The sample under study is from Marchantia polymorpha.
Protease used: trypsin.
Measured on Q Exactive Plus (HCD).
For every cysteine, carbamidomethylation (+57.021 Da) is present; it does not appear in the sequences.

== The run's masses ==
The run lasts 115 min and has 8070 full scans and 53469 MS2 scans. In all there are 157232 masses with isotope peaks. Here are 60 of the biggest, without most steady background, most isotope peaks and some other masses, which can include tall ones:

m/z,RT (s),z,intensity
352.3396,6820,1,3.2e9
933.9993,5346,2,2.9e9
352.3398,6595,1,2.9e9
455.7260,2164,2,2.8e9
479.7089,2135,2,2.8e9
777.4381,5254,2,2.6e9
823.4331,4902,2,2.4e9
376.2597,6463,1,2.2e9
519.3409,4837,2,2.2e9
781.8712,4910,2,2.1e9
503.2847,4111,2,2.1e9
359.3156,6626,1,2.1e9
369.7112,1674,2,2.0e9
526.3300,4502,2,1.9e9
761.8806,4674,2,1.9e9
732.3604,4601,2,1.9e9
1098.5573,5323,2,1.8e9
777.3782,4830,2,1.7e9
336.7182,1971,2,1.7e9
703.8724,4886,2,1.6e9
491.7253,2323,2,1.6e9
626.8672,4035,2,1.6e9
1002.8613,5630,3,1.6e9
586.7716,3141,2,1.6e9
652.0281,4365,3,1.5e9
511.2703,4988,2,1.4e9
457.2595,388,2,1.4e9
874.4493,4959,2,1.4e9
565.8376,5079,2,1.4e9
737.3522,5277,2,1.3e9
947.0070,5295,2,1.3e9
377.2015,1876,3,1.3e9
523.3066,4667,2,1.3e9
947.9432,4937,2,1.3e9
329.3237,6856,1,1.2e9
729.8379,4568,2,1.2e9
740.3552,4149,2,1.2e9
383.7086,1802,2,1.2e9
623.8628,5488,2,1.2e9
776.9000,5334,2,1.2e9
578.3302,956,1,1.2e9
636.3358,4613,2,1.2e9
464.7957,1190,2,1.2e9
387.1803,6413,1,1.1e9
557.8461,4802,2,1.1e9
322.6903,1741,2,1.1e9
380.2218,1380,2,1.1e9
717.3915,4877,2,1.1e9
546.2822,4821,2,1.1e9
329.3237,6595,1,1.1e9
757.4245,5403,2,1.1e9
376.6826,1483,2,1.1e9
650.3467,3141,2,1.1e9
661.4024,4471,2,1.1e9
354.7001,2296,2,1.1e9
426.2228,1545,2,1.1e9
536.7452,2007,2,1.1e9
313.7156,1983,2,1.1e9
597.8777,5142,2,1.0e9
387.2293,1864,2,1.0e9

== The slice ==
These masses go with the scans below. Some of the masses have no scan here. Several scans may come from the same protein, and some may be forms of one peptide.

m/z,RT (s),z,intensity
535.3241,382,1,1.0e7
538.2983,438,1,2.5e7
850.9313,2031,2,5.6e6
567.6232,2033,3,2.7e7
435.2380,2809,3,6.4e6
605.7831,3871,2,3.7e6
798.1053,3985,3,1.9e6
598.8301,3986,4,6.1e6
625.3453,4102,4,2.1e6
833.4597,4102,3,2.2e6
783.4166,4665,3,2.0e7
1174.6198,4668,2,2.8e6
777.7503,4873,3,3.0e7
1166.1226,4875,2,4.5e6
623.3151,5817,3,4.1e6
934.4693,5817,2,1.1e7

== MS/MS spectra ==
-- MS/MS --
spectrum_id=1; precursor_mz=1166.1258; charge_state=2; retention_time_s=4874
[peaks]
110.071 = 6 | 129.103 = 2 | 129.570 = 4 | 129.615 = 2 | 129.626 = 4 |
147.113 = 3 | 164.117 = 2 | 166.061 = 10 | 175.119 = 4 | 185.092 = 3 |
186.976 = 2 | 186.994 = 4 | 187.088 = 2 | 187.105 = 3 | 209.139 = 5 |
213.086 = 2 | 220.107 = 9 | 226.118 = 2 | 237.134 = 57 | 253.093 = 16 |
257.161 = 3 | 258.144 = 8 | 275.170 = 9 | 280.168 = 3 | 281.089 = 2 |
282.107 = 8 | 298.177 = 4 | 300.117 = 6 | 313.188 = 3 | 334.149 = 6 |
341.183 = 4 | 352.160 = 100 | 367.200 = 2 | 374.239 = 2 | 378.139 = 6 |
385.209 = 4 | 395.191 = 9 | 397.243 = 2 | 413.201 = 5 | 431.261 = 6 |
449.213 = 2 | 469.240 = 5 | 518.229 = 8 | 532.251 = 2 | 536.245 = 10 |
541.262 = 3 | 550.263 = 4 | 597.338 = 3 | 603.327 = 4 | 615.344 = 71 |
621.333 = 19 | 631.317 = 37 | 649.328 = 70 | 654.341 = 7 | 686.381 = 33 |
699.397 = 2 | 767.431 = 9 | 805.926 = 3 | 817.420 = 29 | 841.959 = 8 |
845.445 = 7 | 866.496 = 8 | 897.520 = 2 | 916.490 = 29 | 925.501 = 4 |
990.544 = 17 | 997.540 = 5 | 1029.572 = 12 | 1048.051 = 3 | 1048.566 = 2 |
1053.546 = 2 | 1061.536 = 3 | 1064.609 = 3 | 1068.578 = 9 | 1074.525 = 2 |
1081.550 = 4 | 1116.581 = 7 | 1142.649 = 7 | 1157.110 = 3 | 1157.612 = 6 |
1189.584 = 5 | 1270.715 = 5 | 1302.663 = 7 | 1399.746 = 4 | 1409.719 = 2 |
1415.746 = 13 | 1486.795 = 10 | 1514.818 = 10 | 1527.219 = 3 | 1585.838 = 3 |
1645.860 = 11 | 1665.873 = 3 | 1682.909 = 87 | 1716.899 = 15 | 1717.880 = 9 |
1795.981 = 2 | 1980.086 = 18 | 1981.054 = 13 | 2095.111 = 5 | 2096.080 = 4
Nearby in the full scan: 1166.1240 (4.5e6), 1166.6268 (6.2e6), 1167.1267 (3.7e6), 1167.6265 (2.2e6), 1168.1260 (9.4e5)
Likeliest peptide: VHDPSIPVSEQLIVMAPSGVQK - 0.99
Peak labels: 352.160: b3, 1682.909: y16, 615.344: y6, 649.328: b6, 237.134: b2, 631.317: b6-H2O, 686.381: y7, 817.420: y8, 916.490: y9, 621.333: a6, 1980.086: y19, 990.544: y19(2+), 253.093: int. HD, 1716.899: b16, 1415.746: b13, 1029.572: y10, 1645.860: b15, 536.245: b5, 1486.795: y14, 1514.818: b14, 275.170: y2, 841.959: y16(2+), 282.107: int. DPS-H2O, 518.229: b5-H2O, 258.144: y2-NH3, 845.445: b8, 1116.581: y21(2+), 1302.663: b12, 1142.649: y11, 654.341: int. PVSEQL, 431.261: y4, 1157.612: precursor-NH3(2+), 110.071: Imm-H, 334.149: b3-H2O, 300.117: int. DPS, 2095.111: y20, 469.240: int. PSGVQ, 209.139: a2, 413.201: int. DPSI, 1270.715: y12, 1189.584: b11, 341.183: int. PSGV, 1399.746: y13, 298.177: int. PSI, 257.161: y2-H2O, 541.262: int. PVSEQ, 1157.110: precursor-H2O(2+), 147.113: y1, 1048.051: y20(2+), 185.092: int. PS, 597.338: y6-H2O, 1665.873: y16-NH3, 187.105: int. VS, 449.213: b4, 129.103: y1-H2O, 374.239: y3, 397.243: int. SIPV, 1795.981: y17, 213.086: int. DP

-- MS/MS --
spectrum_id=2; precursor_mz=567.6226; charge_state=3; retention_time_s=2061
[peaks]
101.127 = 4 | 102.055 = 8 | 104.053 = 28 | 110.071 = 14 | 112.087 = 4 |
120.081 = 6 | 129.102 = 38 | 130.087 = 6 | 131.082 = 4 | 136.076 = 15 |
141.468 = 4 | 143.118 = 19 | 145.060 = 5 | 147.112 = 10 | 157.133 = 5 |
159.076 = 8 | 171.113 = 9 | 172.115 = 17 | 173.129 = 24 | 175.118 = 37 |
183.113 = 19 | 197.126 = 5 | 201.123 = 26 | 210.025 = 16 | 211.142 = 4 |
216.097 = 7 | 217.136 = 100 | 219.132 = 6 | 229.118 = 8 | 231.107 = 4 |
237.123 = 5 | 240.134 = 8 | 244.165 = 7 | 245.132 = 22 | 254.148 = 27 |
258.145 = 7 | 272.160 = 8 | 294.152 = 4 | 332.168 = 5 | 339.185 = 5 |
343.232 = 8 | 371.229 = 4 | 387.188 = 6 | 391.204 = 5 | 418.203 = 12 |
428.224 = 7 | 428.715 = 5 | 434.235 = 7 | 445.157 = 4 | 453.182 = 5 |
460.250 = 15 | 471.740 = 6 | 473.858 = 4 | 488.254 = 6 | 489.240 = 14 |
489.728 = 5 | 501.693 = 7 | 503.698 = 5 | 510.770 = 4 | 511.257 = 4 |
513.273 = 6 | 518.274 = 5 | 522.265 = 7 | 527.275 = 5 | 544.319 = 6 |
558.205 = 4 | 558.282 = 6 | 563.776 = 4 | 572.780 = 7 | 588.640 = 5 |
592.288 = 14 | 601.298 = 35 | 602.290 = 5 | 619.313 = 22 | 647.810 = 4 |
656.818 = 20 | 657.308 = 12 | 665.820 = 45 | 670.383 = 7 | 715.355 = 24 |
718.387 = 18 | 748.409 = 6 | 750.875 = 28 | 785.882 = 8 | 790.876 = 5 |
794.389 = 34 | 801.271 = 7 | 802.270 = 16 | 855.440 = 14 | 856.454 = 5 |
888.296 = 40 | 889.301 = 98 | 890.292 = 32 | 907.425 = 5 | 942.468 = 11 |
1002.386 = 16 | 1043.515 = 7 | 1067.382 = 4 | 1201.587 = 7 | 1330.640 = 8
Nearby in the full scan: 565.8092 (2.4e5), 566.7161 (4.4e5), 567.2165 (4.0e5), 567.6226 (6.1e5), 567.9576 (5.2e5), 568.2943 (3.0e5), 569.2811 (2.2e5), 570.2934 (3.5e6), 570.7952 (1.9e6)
Likeliest peptide: ISAVEGTTSHVNASATR - 0.99
Peak labels: 665.820: y13(2+), 175.118: y1, 601.298: y12(2+), 794.389: y16(2+), 750.875: y15(2+), 254.148: b3-H2O, 201.123: b2, 715.355: y14(2+), 173.129: a2, 619.313: y6, 656.818: y13-H2O(2+), 183.113: b2-H2O, 718.387: y7, 110.071: Imm-H, 592.288: y12-H2O(2+), 855.440: y8, 657.308: y13-NH3(2+), 942.468: y9, 272.160: b3, 102.055: Imm-E, 1330.640: y13, 343.232: a4, 240.134: int. SAV-H2O, 785.882: y16-NH3(2+), 258.145: int. SAV, 244.165: a3, 1043.515: y10, 522.265: y10(2+), 428.224: y8(2+), 1201.587: y12, 434.235: y4, 387.188: int. SAVE, 471.740: y9(2+), 602.290: y6-NH3, 563.776: y11-H2O(2+), 371.229: b4, 112.087: Imm-R-NH3

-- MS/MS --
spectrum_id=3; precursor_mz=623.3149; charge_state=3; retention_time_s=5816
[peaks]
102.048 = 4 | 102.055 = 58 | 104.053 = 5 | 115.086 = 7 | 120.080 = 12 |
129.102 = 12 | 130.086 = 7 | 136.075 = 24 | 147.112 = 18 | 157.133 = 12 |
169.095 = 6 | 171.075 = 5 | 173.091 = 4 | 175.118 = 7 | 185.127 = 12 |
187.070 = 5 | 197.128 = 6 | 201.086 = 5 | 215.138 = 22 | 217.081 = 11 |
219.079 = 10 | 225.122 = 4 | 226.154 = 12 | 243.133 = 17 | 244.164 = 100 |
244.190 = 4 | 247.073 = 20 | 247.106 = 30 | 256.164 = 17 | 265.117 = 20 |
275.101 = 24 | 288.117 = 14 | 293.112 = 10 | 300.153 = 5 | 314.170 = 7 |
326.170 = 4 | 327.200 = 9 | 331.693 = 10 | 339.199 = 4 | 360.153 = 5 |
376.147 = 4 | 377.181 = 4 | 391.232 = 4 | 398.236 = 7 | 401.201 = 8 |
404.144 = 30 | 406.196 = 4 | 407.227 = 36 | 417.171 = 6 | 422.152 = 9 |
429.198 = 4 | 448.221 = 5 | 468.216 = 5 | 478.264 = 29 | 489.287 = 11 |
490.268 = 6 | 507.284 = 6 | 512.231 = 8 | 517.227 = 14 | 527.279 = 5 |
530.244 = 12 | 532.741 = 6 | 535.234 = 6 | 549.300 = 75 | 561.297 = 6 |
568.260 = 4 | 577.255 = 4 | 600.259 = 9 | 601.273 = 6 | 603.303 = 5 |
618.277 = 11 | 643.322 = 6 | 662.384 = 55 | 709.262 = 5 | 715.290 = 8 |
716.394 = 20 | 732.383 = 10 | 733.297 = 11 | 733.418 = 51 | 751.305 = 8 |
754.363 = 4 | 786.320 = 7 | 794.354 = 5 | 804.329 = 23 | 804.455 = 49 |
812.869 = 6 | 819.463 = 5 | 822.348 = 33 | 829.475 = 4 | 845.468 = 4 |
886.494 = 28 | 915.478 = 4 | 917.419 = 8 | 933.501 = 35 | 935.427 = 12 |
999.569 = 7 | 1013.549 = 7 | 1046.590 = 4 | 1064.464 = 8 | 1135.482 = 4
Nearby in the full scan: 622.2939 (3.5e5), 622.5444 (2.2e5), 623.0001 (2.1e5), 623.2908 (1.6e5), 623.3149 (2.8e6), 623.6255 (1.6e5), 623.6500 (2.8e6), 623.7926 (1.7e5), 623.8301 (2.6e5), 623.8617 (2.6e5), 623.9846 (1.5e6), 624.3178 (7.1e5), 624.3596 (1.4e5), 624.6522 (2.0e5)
Likeliest peptide: EYELTDALEAAIAAYPK - 0.99
Peak labels: 244.164: y2, 549.300: y5, 102.055: a1, 662.384: y6, 733.418: y7, 804.455: y8, 407.227: y3, 933.501: y9, 822.348: b7, 404.144: b3-H2O, 478.264: y4, 275.101: b2-H2O, 136.075: Imm-Y, 804.329: b7-H2O, 215.138: int. LT, 265.117: a2, 716.394: y7-NH3, 147.112: y1, 243.133: int. EL, 256.164: int. AAI, 517.227: b4-H2O, 288.117: int. TDA, 185.127: int. AL, 157.133: int. AL-CO, 129.102: y1-H2O, 226.154: y2-H2O, 935.427: b8, 618.277: b5-H2O, 733.297: b6-H2O, 217.081: int. TD, 331.693: y6(2+), 293.112: b2, 422.152: b3, 327.200: int. AAIA, 401.201: int. LTDA, 917.419: b8-H2O, 1064.464: b9, 751.305: b6, 314.170: int. ALE, 130.086: y1-NH3, 197.128: int. LT-H2O, 535.234: b4, 201.086: int. EA, 794.354: a7, 187.070: int. DA, 300.153: int. DAL, 429.198: int. DALE, 225.122: int. EL-H2O, 173.091: int. EA-CO, 915.478: y9-H2O, 1046.590: y10, 406.196: int. YEL

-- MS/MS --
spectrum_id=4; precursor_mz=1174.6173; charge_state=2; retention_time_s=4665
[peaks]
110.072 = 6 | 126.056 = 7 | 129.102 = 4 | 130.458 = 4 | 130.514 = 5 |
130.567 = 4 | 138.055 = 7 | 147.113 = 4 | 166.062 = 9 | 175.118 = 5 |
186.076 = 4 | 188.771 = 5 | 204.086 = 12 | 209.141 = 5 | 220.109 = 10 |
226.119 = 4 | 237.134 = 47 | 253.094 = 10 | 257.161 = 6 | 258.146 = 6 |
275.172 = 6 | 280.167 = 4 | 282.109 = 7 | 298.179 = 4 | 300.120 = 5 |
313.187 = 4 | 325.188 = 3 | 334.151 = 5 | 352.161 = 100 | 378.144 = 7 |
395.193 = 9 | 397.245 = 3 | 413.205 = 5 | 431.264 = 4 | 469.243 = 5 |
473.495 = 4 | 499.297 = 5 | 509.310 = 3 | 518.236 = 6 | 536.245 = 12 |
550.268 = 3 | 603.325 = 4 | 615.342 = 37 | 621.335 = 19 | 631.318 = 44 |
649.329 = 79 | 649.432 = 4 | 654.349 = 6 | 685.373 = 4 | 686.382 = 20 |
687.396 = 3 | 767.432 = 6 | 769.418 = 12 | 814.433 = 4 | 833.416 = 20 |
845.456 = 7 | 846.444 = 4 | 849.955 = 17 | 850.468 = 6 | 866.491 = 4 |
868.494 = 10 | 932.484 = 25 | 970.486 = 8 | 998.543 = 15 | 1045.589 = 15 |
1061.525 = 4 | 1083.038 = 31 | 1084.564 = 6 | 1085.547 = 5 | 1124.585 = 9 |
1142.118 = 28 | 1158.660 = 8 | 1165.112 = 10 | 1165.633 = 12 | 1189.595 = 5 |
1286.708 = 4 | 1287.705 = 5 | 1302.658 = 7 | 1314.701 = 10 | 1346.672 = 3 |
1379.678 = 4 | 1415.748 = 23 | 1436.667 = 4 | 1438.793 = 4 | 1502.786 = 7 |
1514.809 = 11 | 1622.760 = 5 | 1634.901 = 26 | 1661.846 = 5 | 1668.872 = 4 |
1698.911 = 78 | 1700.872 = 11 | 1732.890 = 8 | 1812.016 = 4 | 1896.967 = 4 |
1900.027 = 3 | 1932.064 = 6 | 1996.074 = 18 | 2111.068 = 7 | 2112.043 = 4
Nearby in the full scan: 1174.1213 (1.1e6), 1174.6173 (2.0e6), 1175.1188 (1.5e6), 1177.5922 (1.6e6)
Likeliest peptide: VHDPSIPVSEQLIVM[Oxidation]APSGVQK as its M+1 isotope - 0.99
Peak labels: 352.161: b3, 649.329: b6, 1698.911: y16, 237.134: b2, 631.318: b6-H2O, 615.342: y6, 1142.118: precursor-CH4SO(2+), 1634.901: y16-CH4SO, 932.484: b9, 1415.748: b13, 833.416: y8, 686.382: y7, 621.335: a6, 1996.074: y19, 849.955: y16(2+), 998.543: y19(2+), 536.245: b5, 769.418: y8-CH4SO, 1514.809: b14, 1165.112: precursor-H2O(2+), 253.094: int. HD, 1124.585: y21(2+), 1158.660: y11, 1732.890: b16, 282.109: int. DPS-H2O, 1502.786: y14, 1302.658: b12, 845.456: b8, 1932.064: y19-CH4SO, 258.146: y2-NH3, 257.161: y2-H2O, 518.236: b5-H2O, 110.072: Imm-H, 275.172: y2, 334.151: b3-H2O, 1189.595: b11, 209.141: a2, 1287.705: y12 13C, 1661.846: b15, 300.120: int. DPS, 413.205: int. DPSI, 469.243: int. PSGVQ, 1286.708: y12, 431.264: y4, 1812.016: y17, 1061.525: b10, 147.113: y1, 129.102: y1-H2O, 1438.793: y14-CH4SO, 397.245: int. SIPV

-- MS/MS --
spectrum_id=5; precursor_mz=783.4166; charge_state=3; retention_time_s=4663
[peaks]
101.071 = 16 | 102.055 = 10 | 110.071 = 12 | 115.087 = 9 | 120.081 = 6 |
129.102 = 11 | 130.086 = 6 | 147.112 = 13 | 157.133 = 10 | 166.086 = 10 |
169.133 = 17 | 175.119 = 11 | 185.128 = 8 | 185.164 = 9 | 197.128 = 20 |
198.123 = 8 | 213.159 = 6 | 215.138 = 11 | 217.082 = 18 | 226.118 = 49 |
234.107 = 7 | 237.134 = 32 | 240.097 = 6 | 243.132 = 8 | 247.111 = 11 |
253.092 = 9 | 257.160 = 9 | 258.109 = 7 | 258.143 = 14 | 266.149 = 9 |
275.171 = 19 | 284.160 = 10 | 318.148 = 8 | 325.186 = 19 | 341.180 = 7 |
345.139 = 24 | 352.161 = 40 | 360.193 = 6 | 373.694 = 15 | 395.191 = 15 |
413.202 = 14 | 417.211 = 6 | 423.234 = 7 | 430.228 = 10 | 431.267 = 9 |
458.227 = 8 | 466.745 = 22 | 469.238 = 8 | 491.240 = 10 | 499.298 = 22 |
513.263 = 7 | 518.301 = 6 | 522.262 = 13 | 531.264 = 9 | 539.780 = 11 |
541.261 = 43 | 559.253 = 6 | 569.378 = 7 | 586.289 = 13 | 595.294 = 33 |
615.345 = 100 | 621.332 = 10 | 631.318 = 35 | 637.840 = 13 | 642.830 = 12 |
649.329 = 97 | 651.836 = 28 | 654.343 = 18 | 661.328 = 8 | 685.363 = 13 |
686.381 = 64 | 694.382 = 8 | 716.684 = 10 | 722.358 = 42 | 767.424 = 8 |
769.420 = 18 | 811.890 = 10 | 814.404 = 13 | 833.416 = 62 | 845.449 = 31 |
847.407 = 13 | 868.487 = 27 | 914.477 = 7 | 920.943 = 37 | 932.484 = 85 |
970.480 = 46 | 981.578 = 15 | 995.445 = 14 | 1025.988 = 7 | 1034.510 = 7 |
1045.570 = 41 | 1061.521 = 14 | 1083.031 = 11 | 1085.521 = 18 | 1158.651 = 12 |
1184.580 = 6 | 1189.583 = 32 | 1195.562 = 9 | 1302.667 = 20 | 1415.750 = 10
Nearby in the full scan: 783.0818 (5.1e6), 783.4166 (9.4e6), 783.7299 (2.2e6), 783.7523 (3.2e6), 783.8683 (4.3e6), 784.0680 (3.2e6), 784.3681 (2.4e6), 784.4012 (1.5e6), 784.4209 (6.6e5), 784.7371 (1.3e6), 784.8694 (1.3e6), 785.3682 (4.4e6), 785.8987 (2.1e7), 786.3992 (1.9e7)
Likeliest peptide: VHDPSIPVSEQLIVM[Oxidation]APSGVQK as its M+1 isotope - 0.99
Peak labels: 615.345: y6, 649.329: b6, 932.484: b9, 686.381: y7, 833.416: y8, 541.261: int. PVSEQ, 1045.570: y10, 352.161: b3, 631.318: b6-H2O, 595.294: b11(2+), 237.134: b2, 1189.583: b11, 845.449: b8, 651.836: b12(2+), 868.487: y9-CH4SO, 345.139: int. SEQ, 466.745: b9(2+), 1302.667: b12, 197.128: int. PV, 275.171: y2, 769.420: y8-CH4SO, 217.082: int. SE, 654.343: int. PVSEQL, 169.133: int. PV-CO, 101.071: Imm-Q, 373.694: b7(2+), 258.143: y2-NH3, 413.202: int. DPSI, 1061.521: b10, 147.112: y1, 522.262: b10-H2O(2+), 586.289: b11-H2O(2+), 1158.651: y11, 642.830: b12-H2O(2+), 110.071: Imm-H, 247.111: int. VM[Oxidation], 129.102: y1-H2O, 102.055: Imm-E, 621.332: a6, 1415.750: b13, 284.160: int. PVS, 185.164: int. IV-CO, 266.149: int. PVS-H2O, 531.264: b10(2+), 253.092: int. HD, 257.160: y2-H2O, 318.148: int. VM[Oxidation]A, 458.227: int. SEQL, 469.238: int. PSGVQ, 258.109: int. EQ, 341.180: int. PSGV, 914.477: b9-H2O, 130.086: y1-NH3, 360.193: int. IVM[Oxidation], 417.211: y8(2+), 213.159: int. IV, 240.097: int. EQ-H2O

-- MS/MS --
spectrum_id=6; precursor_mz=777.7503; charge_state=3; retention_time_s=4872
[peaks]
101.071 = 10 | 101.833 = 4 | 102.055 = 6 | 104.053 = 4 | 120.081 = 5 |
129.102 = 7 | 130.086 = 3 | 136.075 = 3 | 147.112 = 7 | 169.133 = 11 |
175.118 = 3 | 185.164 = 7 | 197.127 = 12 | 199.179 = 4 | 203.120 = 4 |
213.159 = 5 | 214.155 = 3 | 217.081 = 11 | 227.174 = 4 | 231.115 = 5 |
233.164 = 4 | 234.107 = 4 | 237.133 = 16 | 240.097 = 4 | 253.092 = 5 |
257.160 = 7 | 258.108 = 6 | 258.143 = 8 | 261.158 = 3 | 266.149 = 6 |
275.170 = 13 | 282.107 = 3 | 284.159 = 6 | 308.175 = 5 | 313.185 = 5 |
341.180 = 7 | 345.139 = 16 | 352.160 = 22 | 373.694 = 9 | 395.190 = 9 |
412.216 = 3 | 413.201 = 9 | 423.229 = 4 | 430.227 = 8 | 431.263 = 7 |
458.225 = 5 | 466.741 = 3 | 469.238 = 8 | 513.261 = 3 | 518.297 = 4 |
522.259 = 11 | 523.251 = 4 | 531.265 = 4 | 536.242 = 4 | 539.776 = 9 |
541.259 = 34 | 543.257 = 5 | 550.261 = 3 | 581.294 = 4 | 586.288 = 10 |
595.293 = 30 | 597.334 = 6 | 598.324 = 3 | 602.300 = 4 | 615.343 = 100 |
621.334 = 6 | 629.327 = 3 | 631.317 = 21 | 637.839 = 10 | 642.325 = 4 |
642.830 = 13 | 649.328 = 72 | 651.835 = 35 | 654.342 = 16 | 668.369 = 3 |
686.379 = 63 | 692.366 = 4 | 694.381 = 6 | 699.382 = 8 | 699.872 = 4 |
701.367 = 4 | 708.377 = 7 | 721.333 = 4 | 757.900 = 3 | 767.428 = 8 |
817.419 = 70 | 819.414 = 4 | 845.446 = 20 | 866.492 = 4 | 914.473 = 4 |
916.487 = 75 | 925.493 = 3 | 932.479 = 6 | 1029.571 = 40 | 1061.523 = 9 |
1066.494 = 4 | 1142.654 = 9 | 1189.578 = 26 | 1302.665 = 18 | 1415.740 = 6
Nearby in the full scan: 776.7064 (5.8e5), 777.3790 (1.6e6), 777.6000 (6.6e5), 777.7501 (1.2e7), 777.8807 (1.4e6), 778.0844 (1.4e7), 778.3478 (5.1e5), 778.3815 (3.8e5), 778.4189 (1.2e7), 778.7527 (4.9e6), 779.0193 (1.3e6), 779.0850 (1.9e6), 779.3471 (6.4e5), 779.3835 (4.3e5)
Same neutral mass as scan 1, in a different charge state and at about the same time. Shared peaks include scan 1's y2, y4, y6, y7, y8, y9, y10 and y11.
Likeliest peptide: VHDPSIPVSEQLIVMAPSGVQK - 0.99
Peak labels: 615.343: y6, 916.487: y9, 649.328: b6, 817.419: y8, 686.379: y7, 1029.571: y10, 651.835: b12(2+), 541.259: int. PVSEQ, 595.293: b11(2+), 1189.578: b11, 352.160: b3, 631.317: b6-H2O, 845.446: b8, 1302.665: b12, 237.133: b2, 345.139: int. SEQ, 654.342: int. PVSEQL, 275.170: y2, 642.830: b12-H2O(2+), 197.127: int. PV, 217.081: int. SE, 169.133: int. PV-CO, 522.259: b10-H2O(2+), 101.071: Imm-Q, 586.288: b11-H2O(2+), 413.201: int. DPSI, 1061.523: b10, 1142.654: y11, 373.694: b7(2+), 469.238: int. PSGVQ, 258.143: y2-NH3, 147.112: y1, 708.377: b13(2+), 129.102: y1-H2O, 257.160: y2-H2O, 185.164: int. IV-CO, 341.180: int. PSGV, 431.263: y4, 932.479: b9, 284.159: int. PVS, 621.334: a6, 1415.740: b13, 266.149: int. PVS-H2O, 102.055: Imm-E, 597.334: y6-H2O, 258.108: int. EQ, 253.092: int. HD, 231.115: int. VM, 213.159: int. IV, 458.225: int. SEQL, 308.175: y6(2+), 531.265: b10(2+), 203.120: int. VM-CO, 536.242: b5, 423.229: b8(2+), 240.097: int. EQ-H2O, 227.174: int. LI, 104.053: Imm-M, 199.179: int. LI-CO, 914.473: b9-H2O, 466.741: b9(2+), 668.369: y7-H2O, 130.086: y1-NH3

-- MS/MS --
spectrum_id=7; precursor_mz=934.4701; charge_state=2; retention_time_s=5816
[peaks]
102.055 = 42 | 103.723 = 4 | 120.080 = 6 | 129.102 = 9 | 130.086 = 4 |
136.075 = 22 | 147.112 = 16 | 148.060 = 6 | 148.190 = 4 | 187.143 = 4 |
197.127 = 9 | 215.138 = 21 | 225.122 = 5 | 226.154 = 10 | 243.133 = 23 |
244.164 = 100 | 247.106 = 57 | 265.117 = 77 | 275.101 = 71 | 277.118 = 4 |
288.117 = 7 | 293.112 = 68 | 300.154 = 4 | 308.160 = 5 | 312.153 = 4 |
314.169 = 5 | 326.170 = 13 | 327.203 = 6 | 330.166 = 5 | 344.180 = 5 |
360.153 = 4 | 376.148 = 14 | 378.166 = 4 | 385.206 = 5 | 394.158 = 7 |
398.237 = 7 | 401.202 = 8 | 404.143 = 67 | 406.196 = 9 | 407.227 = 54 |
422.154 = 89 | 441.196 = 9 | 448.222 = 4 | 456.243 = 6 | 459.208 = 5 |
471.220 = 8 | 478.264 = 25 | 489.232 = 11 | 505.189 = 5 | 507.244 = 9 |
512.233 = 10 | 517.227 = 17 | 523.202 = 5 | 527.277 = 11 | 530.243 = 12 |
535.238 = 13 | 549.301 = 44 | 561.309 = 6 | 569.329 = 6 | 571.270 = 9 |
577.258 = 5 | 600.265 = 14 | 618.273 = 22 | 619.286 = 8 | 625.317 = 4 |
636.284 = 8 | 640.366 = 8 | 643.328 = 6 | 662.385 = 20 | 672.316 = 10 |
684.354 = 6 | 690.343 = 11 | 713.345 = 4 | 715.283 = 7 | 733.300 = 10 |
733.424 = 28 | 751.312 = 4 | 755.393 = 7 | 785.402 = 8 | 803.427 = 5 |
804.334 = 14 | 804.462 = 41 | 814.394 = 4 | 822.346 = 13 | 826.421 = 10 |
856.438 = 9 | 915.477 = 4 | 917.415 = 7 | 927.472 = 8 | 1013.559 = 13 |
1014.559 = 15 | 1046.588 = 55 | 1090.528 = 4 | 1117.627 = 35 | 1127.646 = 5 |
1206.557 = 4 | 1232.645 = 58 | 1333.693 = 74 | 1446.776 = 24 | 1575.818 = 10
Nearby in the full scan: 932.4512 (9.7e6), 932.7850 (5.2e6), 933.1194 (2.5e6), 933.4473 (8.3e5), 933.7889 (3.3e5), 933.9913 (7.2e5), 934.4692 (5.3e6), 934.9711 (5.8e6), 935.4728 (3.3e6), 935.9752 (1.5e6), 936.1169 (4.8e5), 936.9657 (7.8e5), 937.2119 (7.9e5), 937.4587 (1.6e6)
Same neutral mass as scan 3, at another charge and at about the same time. Shared peaks include scan 3's y2, y3, y4, y5, y6, y7, y8 and y10.
Likeliest peptide: EYELTDALEAAIAAYPK - 0.99
Peak labels: 244.164: y2, 422.154: b3, 265.117: a2, 1333.693: y13, 275.101: b2-H2O, 293.112: b2, 404.143: b3-H2O, 1232.645: y12, 1046.588: y10, 407.227: y3, 549.301: y5, 102.055: a1, 804.462: y8, 1117.627: y11, 733.424: y7, 478.264: y4, 1446.776: y14, 243.133: int. EL, 618.273: b5-H2O, 136.075: Imm-Y, 215.138: int. LT, 662.385: y6, 517.227: b4-H2O, 147.112: y1, 804.334: b7-H2O, 326.170: int. ELT-H2O, 822.346: b7, 535.238: b4, 226.154: y2-H2O, 733.300: b6-H2O, 1575.818: y15, 197.127: int. LT-H2O, 406.196: int. YEL, 129.102: y1-H2O, 507.244: a4, 401.202: int. LTDA, 636.284: b5, 288.117: int. TDA, 917.415: b8-H2O, 394.158: a3, 327.203: int. AAIA, 344.180: int. ELT, 330.166: int. LTD, 385.206: int. ALEA, 459.208: int. ELTD, 314.169: int. ALE, 225.122: int. EL-H2O, 300.154: int. DAL, 751.312: b6, 130.086: y1-NH3, 1206.557: b11, 187.143: int. LT-CO, 312.153: int. LTD-H2O

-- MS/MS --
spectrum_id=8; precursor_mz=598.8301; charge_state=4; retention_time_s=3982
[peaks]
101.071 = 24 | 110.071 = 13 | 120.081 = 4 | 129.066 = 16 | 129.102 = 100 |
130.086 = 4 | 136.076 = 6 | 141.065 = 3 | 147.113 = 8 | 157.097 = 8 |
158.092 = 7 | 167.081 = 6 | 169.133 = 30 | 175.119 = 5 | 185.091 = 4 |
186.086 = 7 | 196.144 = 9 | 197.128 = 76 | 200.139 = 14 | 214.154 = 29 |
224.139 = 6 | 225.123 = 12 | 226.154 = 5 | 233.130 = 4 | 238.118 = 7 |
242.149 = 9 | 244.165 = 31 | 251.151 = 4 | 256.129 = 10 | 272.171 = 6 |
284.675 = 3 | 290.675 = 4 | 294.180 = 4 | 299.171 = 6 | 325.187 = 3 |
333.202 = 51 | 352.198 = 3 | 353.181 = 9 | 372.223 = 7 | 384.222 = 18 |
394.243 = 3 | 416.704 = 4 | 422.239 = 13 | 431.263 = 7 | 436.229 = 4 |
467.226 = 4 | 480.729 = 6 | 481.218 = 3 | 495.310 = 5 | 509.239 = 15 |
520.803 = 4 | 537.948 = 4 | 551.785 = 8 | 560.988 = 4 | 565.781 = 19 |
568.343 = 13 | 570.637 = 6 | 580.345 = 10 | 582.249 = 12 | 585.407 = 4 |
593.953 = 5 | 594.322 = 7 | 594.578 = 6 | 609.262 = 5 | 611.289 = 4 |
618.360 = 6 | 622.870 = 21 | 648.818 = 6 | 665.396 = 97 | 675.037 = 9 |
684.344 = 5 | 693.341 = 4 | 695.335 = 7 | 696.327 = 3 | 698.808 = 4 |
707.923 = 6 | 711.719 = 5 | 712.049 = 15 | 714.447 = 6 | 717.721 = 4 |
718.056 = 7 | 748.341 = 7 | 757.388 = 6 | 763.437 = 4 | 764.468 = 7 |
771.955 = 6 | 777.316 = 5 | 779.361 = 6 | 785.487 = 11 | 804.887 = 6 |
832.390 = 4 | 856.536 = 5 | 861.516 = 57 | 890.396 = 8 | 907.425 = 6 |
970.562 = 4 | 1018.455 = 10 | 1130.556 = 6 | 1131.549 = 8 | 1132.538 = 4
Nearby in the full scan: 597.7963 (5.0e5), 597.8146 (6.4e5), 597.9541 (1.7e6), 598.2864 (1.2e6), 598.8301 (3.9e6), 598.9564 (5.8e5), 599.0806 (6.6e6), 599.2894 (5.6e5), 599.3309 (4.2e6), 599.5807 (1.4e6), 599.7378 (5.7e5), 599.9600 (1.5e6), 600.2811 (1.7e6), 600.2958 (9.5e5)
Likeliest peptide: QIQDDLHQGLPSAKPVPPVGAPK - 0.99
Peak labels: 129.102: y1-H2O, 665.396: y7, 197.128: int. PV, 861.516: y9, 333.202: y7(2+), 244.165: y2, 169.133: int. PV-CO, 214.154: a2, 101.071: a1, 622.870: y13(2+), 565.781: b10-H2O(2+), 384.222: int. PSAK, 129.066: int. GA, 509.239: b9-H2O(2+), 200.139: int. AK, 568.343: y6, 110.071: Imm-H, 422.239: int. PPVGA, 582.249: b5-H2O, 225.123: b2-NH3, 256.129: int. PSA, 580.345: int. PSAKPV, 1018.455: b9-NH3, 242.149: b2, 675.037: y20(3+), 353.181: b3-NH3, 1131.549: b10-NH3, 157.097: int. VG, 147.113: y1, 695.335: b6-H2O, 431.263: y9(2+), 158.092: int. QG-CO, 238.118: int. PSA-H2O, 186.086: int. QG, 372.223: y4, 718.056: y21(3+) 13C, 594.322: precursor-H2O(4+), 764.468: y8, 167.081: int. PS-H2O, 707.923: y15(2+), 224.139: b2-H2O, 757.388: b14-H2O(2+), 594.578: precursor-NH3(4+), 1130.556: b10-H2O, 299.171: int. QGL, 771.955: y16(2+), 480.729: b8-H2O(2+), 226.154: y2-H2O, 495.310: y10(2+), 832.390: b7-H2O, 185.091: int. PS, 251.151: int. LH, 416.704: b7-H2O(2+), 693.341: b13-H2O(2+), 763.437: y16-NH3(2+), 436.229: int. LHQG, 130.086: y1-NH3, 294.180: int. PVP, 717.721: y21(3+), 467.226: b4-H2O, 284.675: y6(2+), 481.218: b8-NH3(2+), 325.187: int. PVGA, 352.198: b3-H2O

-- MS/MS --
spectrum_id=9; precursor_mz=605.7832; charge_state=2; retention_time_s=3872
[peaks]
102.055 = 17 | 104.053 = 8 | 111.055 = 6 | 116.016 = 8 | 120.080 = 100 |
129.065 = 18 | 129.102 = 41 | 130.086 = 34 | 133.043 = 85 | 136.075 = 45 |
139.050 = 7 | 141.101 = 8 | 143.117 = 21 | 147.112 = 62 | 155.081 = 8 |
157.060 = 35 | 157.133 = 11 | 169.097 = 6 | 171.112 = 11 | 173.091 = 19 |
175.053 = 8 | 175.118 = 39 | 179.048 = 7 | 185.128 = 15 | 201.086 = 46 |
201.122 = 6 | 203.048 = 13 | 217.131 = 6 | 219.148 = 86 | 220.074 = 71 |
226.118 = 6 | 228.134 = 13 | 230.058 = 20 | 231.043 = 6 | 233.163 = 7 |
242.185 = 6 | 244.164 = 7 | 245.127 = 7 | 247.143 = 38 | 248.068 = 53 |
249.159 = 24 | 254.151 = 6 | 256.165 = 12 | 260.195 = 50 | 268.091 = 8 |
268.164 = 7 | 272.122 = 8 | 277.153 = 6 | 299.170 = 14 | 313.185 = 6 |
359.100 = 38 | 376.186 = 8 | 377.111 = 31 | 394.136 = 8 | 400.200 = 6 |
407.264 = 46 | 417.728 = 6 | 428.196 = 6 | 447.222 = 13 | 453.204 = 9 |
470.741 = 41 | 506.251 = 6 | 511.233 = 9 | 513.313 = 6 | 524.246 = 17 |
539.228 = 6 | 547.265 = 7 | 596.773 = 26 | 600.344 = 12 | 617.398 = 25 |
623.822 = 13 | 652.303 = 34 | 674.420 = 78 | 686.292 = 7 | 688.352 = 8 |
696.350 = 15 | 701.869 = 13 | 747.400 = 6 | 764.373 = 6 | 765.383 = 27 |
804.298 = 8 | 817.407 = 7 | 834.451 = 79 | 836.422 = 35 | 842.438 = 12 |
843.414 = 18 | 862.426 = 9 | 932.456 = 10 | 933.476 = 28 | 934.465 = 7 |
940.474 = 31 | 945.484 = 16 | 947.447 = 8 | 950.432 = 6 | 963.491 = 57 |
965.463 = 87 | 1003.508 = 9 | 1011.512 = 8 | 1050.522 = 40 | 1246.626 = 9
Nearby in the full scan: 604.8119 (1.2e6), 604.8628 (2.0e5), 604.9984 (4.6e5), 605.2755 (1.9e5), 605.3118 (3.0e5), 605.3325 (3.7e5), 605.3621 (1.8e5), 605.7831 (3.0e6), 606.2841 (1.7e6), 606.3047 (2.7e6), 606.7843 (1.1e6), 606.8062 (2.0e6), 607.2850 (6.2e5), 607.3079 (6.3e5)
Likeliest peptide: CSECGPLFLK - 0.99
Peak labels: 120.080: Imm-F, 133.043: a1, 834.451: y7, 674.420: y6, 220.074: a2, 147.112: y1, 963.491: y8, 248.068: b2, 260.195: y2, 407.264: y3, 129.102: y1-H2O, 1050.522: y9, 359.100: b3-H2O, 130.086: y1-NH3, 377.111: b3, 596.773: precursor-H2O(2+), 617.398: y5, 230.058: b2-H2O, 102.055: Imm-E, 945.484: y8-H2O, 155.081: int. GP, 804.298: b7, 268.164: int. GPL, 417.728: y7(2+), 242.185: y2-H2O, 428.196: int. CGPL
Apparently also in the isolation window: FVEALQAYDR, 2+, precursor 606.31. Ions: 175.118: y1, 247.143: b2, 376.186: b3, 447.222: b4, 453.204: y3, 524.246: y4, 652.303: y5, 765.383: y6, 836.422: y7, 965.463: y8

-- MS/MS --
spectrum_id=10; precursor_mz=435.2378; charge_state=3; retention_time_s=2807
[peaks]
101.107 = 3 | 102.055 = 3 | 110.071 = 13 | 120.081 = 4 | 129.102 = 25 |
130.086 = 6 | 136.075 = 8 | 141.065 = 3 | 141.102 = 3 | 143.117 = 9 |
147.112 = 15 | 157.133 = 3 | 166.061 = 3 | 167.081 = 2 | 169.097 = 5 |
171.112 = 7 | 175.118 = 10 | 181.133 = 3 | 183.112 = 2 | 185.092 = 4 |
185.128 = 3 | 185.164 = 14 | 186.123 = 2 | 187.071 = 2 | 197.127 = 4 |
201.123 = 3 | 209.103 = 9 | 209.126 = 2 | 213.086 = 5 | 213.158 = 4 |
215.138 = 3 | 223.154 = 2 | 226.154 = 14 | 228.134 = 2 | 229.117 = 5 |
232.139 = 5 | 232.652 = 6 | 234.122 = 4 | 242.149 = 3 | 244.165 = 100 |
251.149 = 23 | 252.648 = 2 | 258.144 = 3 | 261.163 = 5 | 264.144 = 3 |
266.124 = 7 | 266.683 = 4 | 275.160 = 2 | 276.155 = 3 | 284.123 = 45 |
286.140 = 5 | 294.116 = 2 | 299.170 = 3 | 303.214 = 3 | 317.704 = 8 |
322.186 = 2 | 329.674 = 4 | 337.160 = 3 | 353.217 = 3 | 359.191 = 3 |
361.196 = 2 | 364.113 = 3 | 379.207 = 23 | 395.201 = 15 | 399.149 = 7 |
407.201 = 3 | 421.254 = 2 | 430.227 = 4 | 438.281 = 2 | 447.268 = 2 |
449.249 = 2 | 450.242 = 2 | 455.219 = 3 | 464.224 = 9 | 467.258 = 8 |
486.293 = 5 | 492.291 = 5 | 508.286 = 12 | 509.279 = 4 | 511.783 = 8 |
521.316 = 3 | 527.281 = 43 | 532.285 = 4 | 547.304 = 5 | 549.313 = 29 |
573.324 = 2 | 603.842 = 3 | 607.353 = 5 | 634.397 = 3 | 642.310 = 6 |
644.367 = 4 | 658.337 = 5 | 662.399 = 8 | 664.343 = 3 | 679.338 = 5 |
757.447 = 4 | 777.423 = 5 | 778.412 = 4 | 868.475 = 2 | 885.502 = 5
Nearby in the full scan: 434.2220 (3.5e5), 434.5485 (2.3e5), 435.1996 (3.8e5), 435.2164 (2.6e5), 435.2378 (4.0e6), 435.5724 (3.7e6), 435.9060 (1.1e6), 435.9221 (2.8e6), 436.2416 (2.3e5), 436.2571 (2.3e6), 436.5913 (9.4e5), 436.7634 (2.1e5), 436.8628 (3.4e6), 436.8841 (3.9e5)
Likeliest peptide: LHQLGLDPADPK - 0.99
Peak labels: 244.165: y2, 284.123: int. DPA, 527.281: y5, 549.313: b5, 129.102: y1-H2O, 251.149: b2, 379.207: b3, 147.112: y1, 226.154: y2-H2O, 110.071: Imm-H, 143.117: int. LG-CO, 662.399: b6, 171.112: int. LG, 266.124: int. HQ, 399.149: int. DPAD, 130.086: y1-NH3, 642.310: y6, 229.117: int. LD, 492.291: b4, 169.097: int. PA, 777.423: b7, 213.086: int. DP, 286.140: int. GLD, 185.092: int. DP-CO, 532.285: b5-NH3, 430.227: y4, 141.102: int. PA-CO, 264.144: y5(2+), 201.123: int. LD-CO, 242.149: int. QL, 299.170: int. QLG, 359.191: y3, 521.316: a5, 634.397: a6, 101.107: Imm-K, 361.196: b3-H2O, 275.160: b5(2+), 223.154: a2, 187.071: int. AD

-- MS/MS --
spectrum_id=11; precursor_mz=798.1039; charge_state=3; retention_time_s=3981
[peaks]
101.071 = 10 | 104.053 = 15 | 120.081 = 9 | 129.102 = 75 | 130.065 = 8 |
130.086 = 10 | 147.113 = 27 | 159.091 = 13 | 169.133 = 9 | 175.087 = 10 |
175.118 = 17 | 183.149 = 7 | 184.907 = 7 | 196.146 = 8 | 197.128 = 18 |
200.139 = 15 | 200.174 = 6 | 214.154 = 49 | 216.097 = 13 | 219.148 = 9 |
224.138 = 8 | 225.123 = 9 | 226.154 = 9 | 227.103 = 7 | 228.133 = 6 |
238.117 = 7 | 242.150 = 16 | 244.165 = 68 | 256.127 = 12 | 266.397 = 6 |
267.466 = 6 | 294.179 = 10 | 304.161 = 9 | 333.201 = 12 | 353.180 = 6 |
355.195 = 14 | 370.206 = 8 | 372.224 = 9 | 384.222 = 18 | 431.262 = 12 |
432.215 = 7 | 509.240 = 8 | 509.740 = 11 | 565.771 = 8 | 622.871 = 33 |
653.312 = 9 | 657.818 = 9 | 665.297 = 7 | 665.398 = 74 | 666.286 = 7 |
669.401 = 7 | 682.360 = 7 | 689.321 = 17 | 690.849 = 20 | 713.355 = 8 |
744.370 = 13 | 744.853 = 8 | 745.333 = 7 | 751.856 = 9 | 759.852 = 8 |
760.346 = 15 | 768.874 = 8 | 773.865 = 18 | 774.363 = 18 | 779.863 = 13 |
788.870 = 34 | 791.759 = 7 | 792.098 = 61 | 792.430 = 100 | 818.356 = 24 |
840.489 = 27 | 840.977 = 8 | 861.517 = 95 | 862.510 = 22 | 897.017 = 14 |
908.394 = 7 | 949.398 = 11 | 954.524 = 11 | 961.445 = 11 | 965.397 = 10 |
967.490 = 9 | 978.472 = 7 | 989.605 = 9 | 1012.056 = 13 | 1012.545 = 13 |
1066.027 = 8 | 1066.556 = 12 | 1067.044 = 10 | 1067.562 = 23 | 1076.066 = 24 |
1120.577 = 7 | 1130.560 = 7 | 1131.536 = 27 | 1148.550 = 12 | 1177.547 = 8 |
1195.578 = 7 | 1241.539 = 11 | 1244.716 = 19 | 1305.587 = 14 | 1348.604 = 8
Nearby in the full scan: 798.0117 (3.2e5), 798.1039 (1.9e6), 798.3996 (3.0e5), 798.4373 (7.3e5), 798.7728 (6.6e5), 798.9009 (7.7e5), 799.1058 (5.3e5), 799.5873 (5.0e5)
Same neutral mass as scan 8, at another charge and at about the same time. Shared peaks include scan 8's y1, y2, y4, y7, y7(2+), y9, y9(2+) and y13(2+).
Likeliest peptide: QIQDDLHQGLPSAKPVPPVGAPK - 0.99
Peak labels: 792.430: precursor-NH3(3+), 861.517: y9, 129.102: y1-H2O, 665.398: y7, 244.165: y2, 792.098: precursor-H2O(3+), 214.154: a2, 622.871: y13(2+), 147.113: y1, 840.489: y17(2+), 1131.536: b10-NH3, 1076.066: y21(2+), 1067.562: y21-NH3(2+), 1244.716: y13, 197.128: int. PV, 384.222: int. PSAK, 242.150: b2, 200.139: int. AK, 897.017: y18(2+), 355.195: y4-NH3, 1012.056: y20(2+), 1148.550: b10, 431.262: y9(2+), 256.127: int. PSA, 333.201: y7(2+), 1066.556: b21-NH3(2+), 954.524: y19(2+), 961.445: b8-NH3, 509.740: b9-NH3(2+), 101.071: a1, 294.179: int. PVP, 130.086: y1-NH3, 657.818: b12-H2O(2+), 226.154: y2-H2O, 989.605: y10, 169.133: int. PV-CO, 372.224: y4, 225.123: b2-NH3, 224.138: b2-H2O, 713.355: b6, 370.206: b3, 509.240: b9-H2O(2+), 1130.560: b10-H2O, 978.472: b8, 1120.577: a10, 238.117: int. PSA-H2O, 228.133: int. VGA, 353.180: b3-NH3

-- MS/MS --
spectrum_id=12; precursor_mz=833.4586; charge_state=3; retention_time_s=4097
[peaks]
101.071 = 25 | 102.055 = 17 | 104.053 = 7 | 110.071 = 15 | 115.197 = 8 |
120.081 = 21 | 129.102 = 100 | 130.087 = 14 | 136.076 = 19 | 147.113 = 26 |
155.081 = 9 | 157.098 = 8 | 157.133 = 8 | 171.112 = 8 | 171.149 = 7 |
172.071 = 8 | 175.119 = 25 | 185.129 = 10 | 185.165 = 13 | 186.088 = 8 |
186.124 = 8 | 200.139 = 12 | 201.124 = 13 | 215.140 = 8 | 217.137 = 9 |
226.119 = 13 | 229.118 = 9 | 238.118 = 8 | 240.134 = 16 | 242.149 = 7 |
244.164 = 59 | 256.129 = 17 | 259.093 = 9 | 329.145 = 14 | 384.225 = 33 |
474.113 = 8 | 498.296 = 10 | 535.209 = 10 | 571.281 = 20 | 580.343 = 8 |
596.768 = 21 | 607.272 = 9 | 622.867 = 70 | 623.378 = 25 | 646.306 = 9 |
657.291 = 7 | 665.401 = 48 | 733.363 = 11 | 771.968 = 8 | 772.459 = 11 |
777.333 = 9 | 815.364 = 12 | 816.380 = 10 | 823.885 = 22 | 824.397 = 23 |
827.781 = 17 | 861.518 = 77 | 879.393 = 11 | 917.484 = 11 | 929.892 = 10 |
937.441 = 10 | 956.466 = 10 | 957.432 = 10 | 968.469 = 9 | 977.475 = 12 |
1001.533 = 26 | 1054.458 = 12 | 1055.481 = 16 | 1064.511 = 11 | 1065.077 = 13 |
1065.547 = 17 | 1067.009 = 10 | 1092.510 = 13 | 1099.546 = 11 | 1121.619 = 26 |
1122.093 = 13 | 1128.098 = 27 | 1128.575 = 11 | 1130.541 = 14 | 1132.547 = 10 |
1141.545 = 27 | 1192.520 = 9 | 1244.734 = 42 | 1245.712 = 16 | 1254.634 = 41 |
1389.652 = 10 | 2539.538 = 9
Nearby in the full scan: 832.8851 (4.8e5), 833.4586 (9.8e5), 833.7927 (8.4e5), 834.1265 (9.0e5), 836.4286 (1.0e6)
Likeliest peptide: KQIQDDLDQGLPSAKPVPPVGAPK - 0.90
Peak labels: 129.102: y1-H2O, 861.518: y9, 622.867: y13(2+), 244.164: y2, 665.401: y7, 1244.734: y13, 1254.634: b11, 384.225: int. PSAK, 1128.098: b22(2+), 1141.545: b10, 147.113: y1, 1121.619: y22(2+), 101.071: Imm-Q, 120.081: b2-H2O(2+), 571.281: b10(2+), 256.129: int. PSA, 827.781: precursor-NH3(3+), 240.134: b2-NH3, 130.087: y1-NH3, 226.119: int. GAP, 1065.077: y21(2+), 917.484: b17(2+), 956.466: b8, 498.296: b4, 771.968: y16(2+), 238.118: int. PSA-H2O, 580.343: int. PSAKPV

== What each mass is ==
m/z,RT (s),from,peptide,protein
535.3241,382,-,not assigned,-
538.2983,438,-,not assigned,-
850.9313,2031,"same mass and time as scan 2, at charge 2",ISAVEGTTSHVNASATR,acetyl-CoA carboxytransferase (A0A176W7B8)
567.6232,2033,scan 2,ISAVEGTTSHVNASATR,acetyl-CoA carboxytransferase (A0A176W7B8)
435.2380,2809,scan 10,LHQLGLDPADPK,Probable bifunctional methylthioribulose-1-phosphate dehydratase/enolase-phosphatase E1 (A0AAF6BYC7)
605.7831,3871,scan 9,CSECGPLFLK,Probable bifunctional methylthioribulose-1-phosphate dehydratase/enolase-phosphatase E1 (A0AAF6BYC7)
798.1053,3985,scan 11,QIQDDLHQGLPSAKPVPPVGAPK,a variant or close relative of Probable bifunctional methylthioribulose-1-phosphate dehydratase/enolase-phosphatase E1 (A0AAF6BYC7)
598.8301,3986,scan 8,QIQDDLHQGLPSAKPVPPVGAPK,a variant or close relative of Probable bifunctional methylthioribulose-1-phosphate dehydratase/enolase-phosphatase E1 (A0AAF6BYC7)
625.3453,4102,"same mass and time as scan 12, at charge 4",KQIQDDLDQGLPSAKPVPPVGAPK,Probable bifunctional methylthioribulose-1-phosphate dehydratase/enolase-phosphatase E1 (A0AAF6BYC7)
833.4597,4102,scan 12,KQIQDDLDQGLPSAKPVPPVGAPK,Probable bifunctional methylthioribulose-1-phosphate dehydratase/enolase-phosphatase E1 (A0AAF6BYC7)
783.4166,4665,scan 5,VHDPSIPVSEQLIVM[Oxidation]APSGVQK as its M+1 isotope,Probable bifunctional methylthioribulose-1-phosphate dehydratase/enolase-phosphatase E1 (A0AAF6BYC7)
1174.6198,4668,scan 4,VHDPSIPVSEQLIVM[Oxidation]APSGVQK as its M+1 isotope,Probable bifunctional methylthioribulose-1-phosphate dehydratase/enolase-phosphatase E1 (A0AAF6BYC7)
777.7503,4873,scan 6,VHDPSIPVSEQLIVMAPSGVQK,Probable bifunctional methylthioribulose-1-phosphate dehydratase/enolase-phosphatase E1 (A0AAF6BYC7)
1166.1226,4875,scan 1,VHDPSIPVSEQLIVMAPSGVQK,Probable bifunctional methylthioribulose-1-phosphate dehydratase/enolase-phosphatase E1 (A0AAF6BYC7)
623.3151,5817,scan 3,EYELTDALEAAIAAYPK,Probable bifunctional methylthioribulose-1-phosphate dehydratase/enolase-phosphatase E1 (A0AAF6BYC7)
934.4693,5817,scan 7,EYELTDALEAAIAAYPK,Probable bifunctional methylthioribulose-1-phosphate dehydratase/enolase-phosphatase E1 (A0AAF6BYC7)

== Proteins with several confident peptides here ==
- Scans 1, 3, 4, 5, 6, 7, 8, 9, 10, 11 and 12: 6 peptides of Probable bifunctional methylthioribulose-1-phosphate dehydratase/enolase-phosphatase E1 (Mp_7g11240, A0AAF6BYC7) or of its close relatives.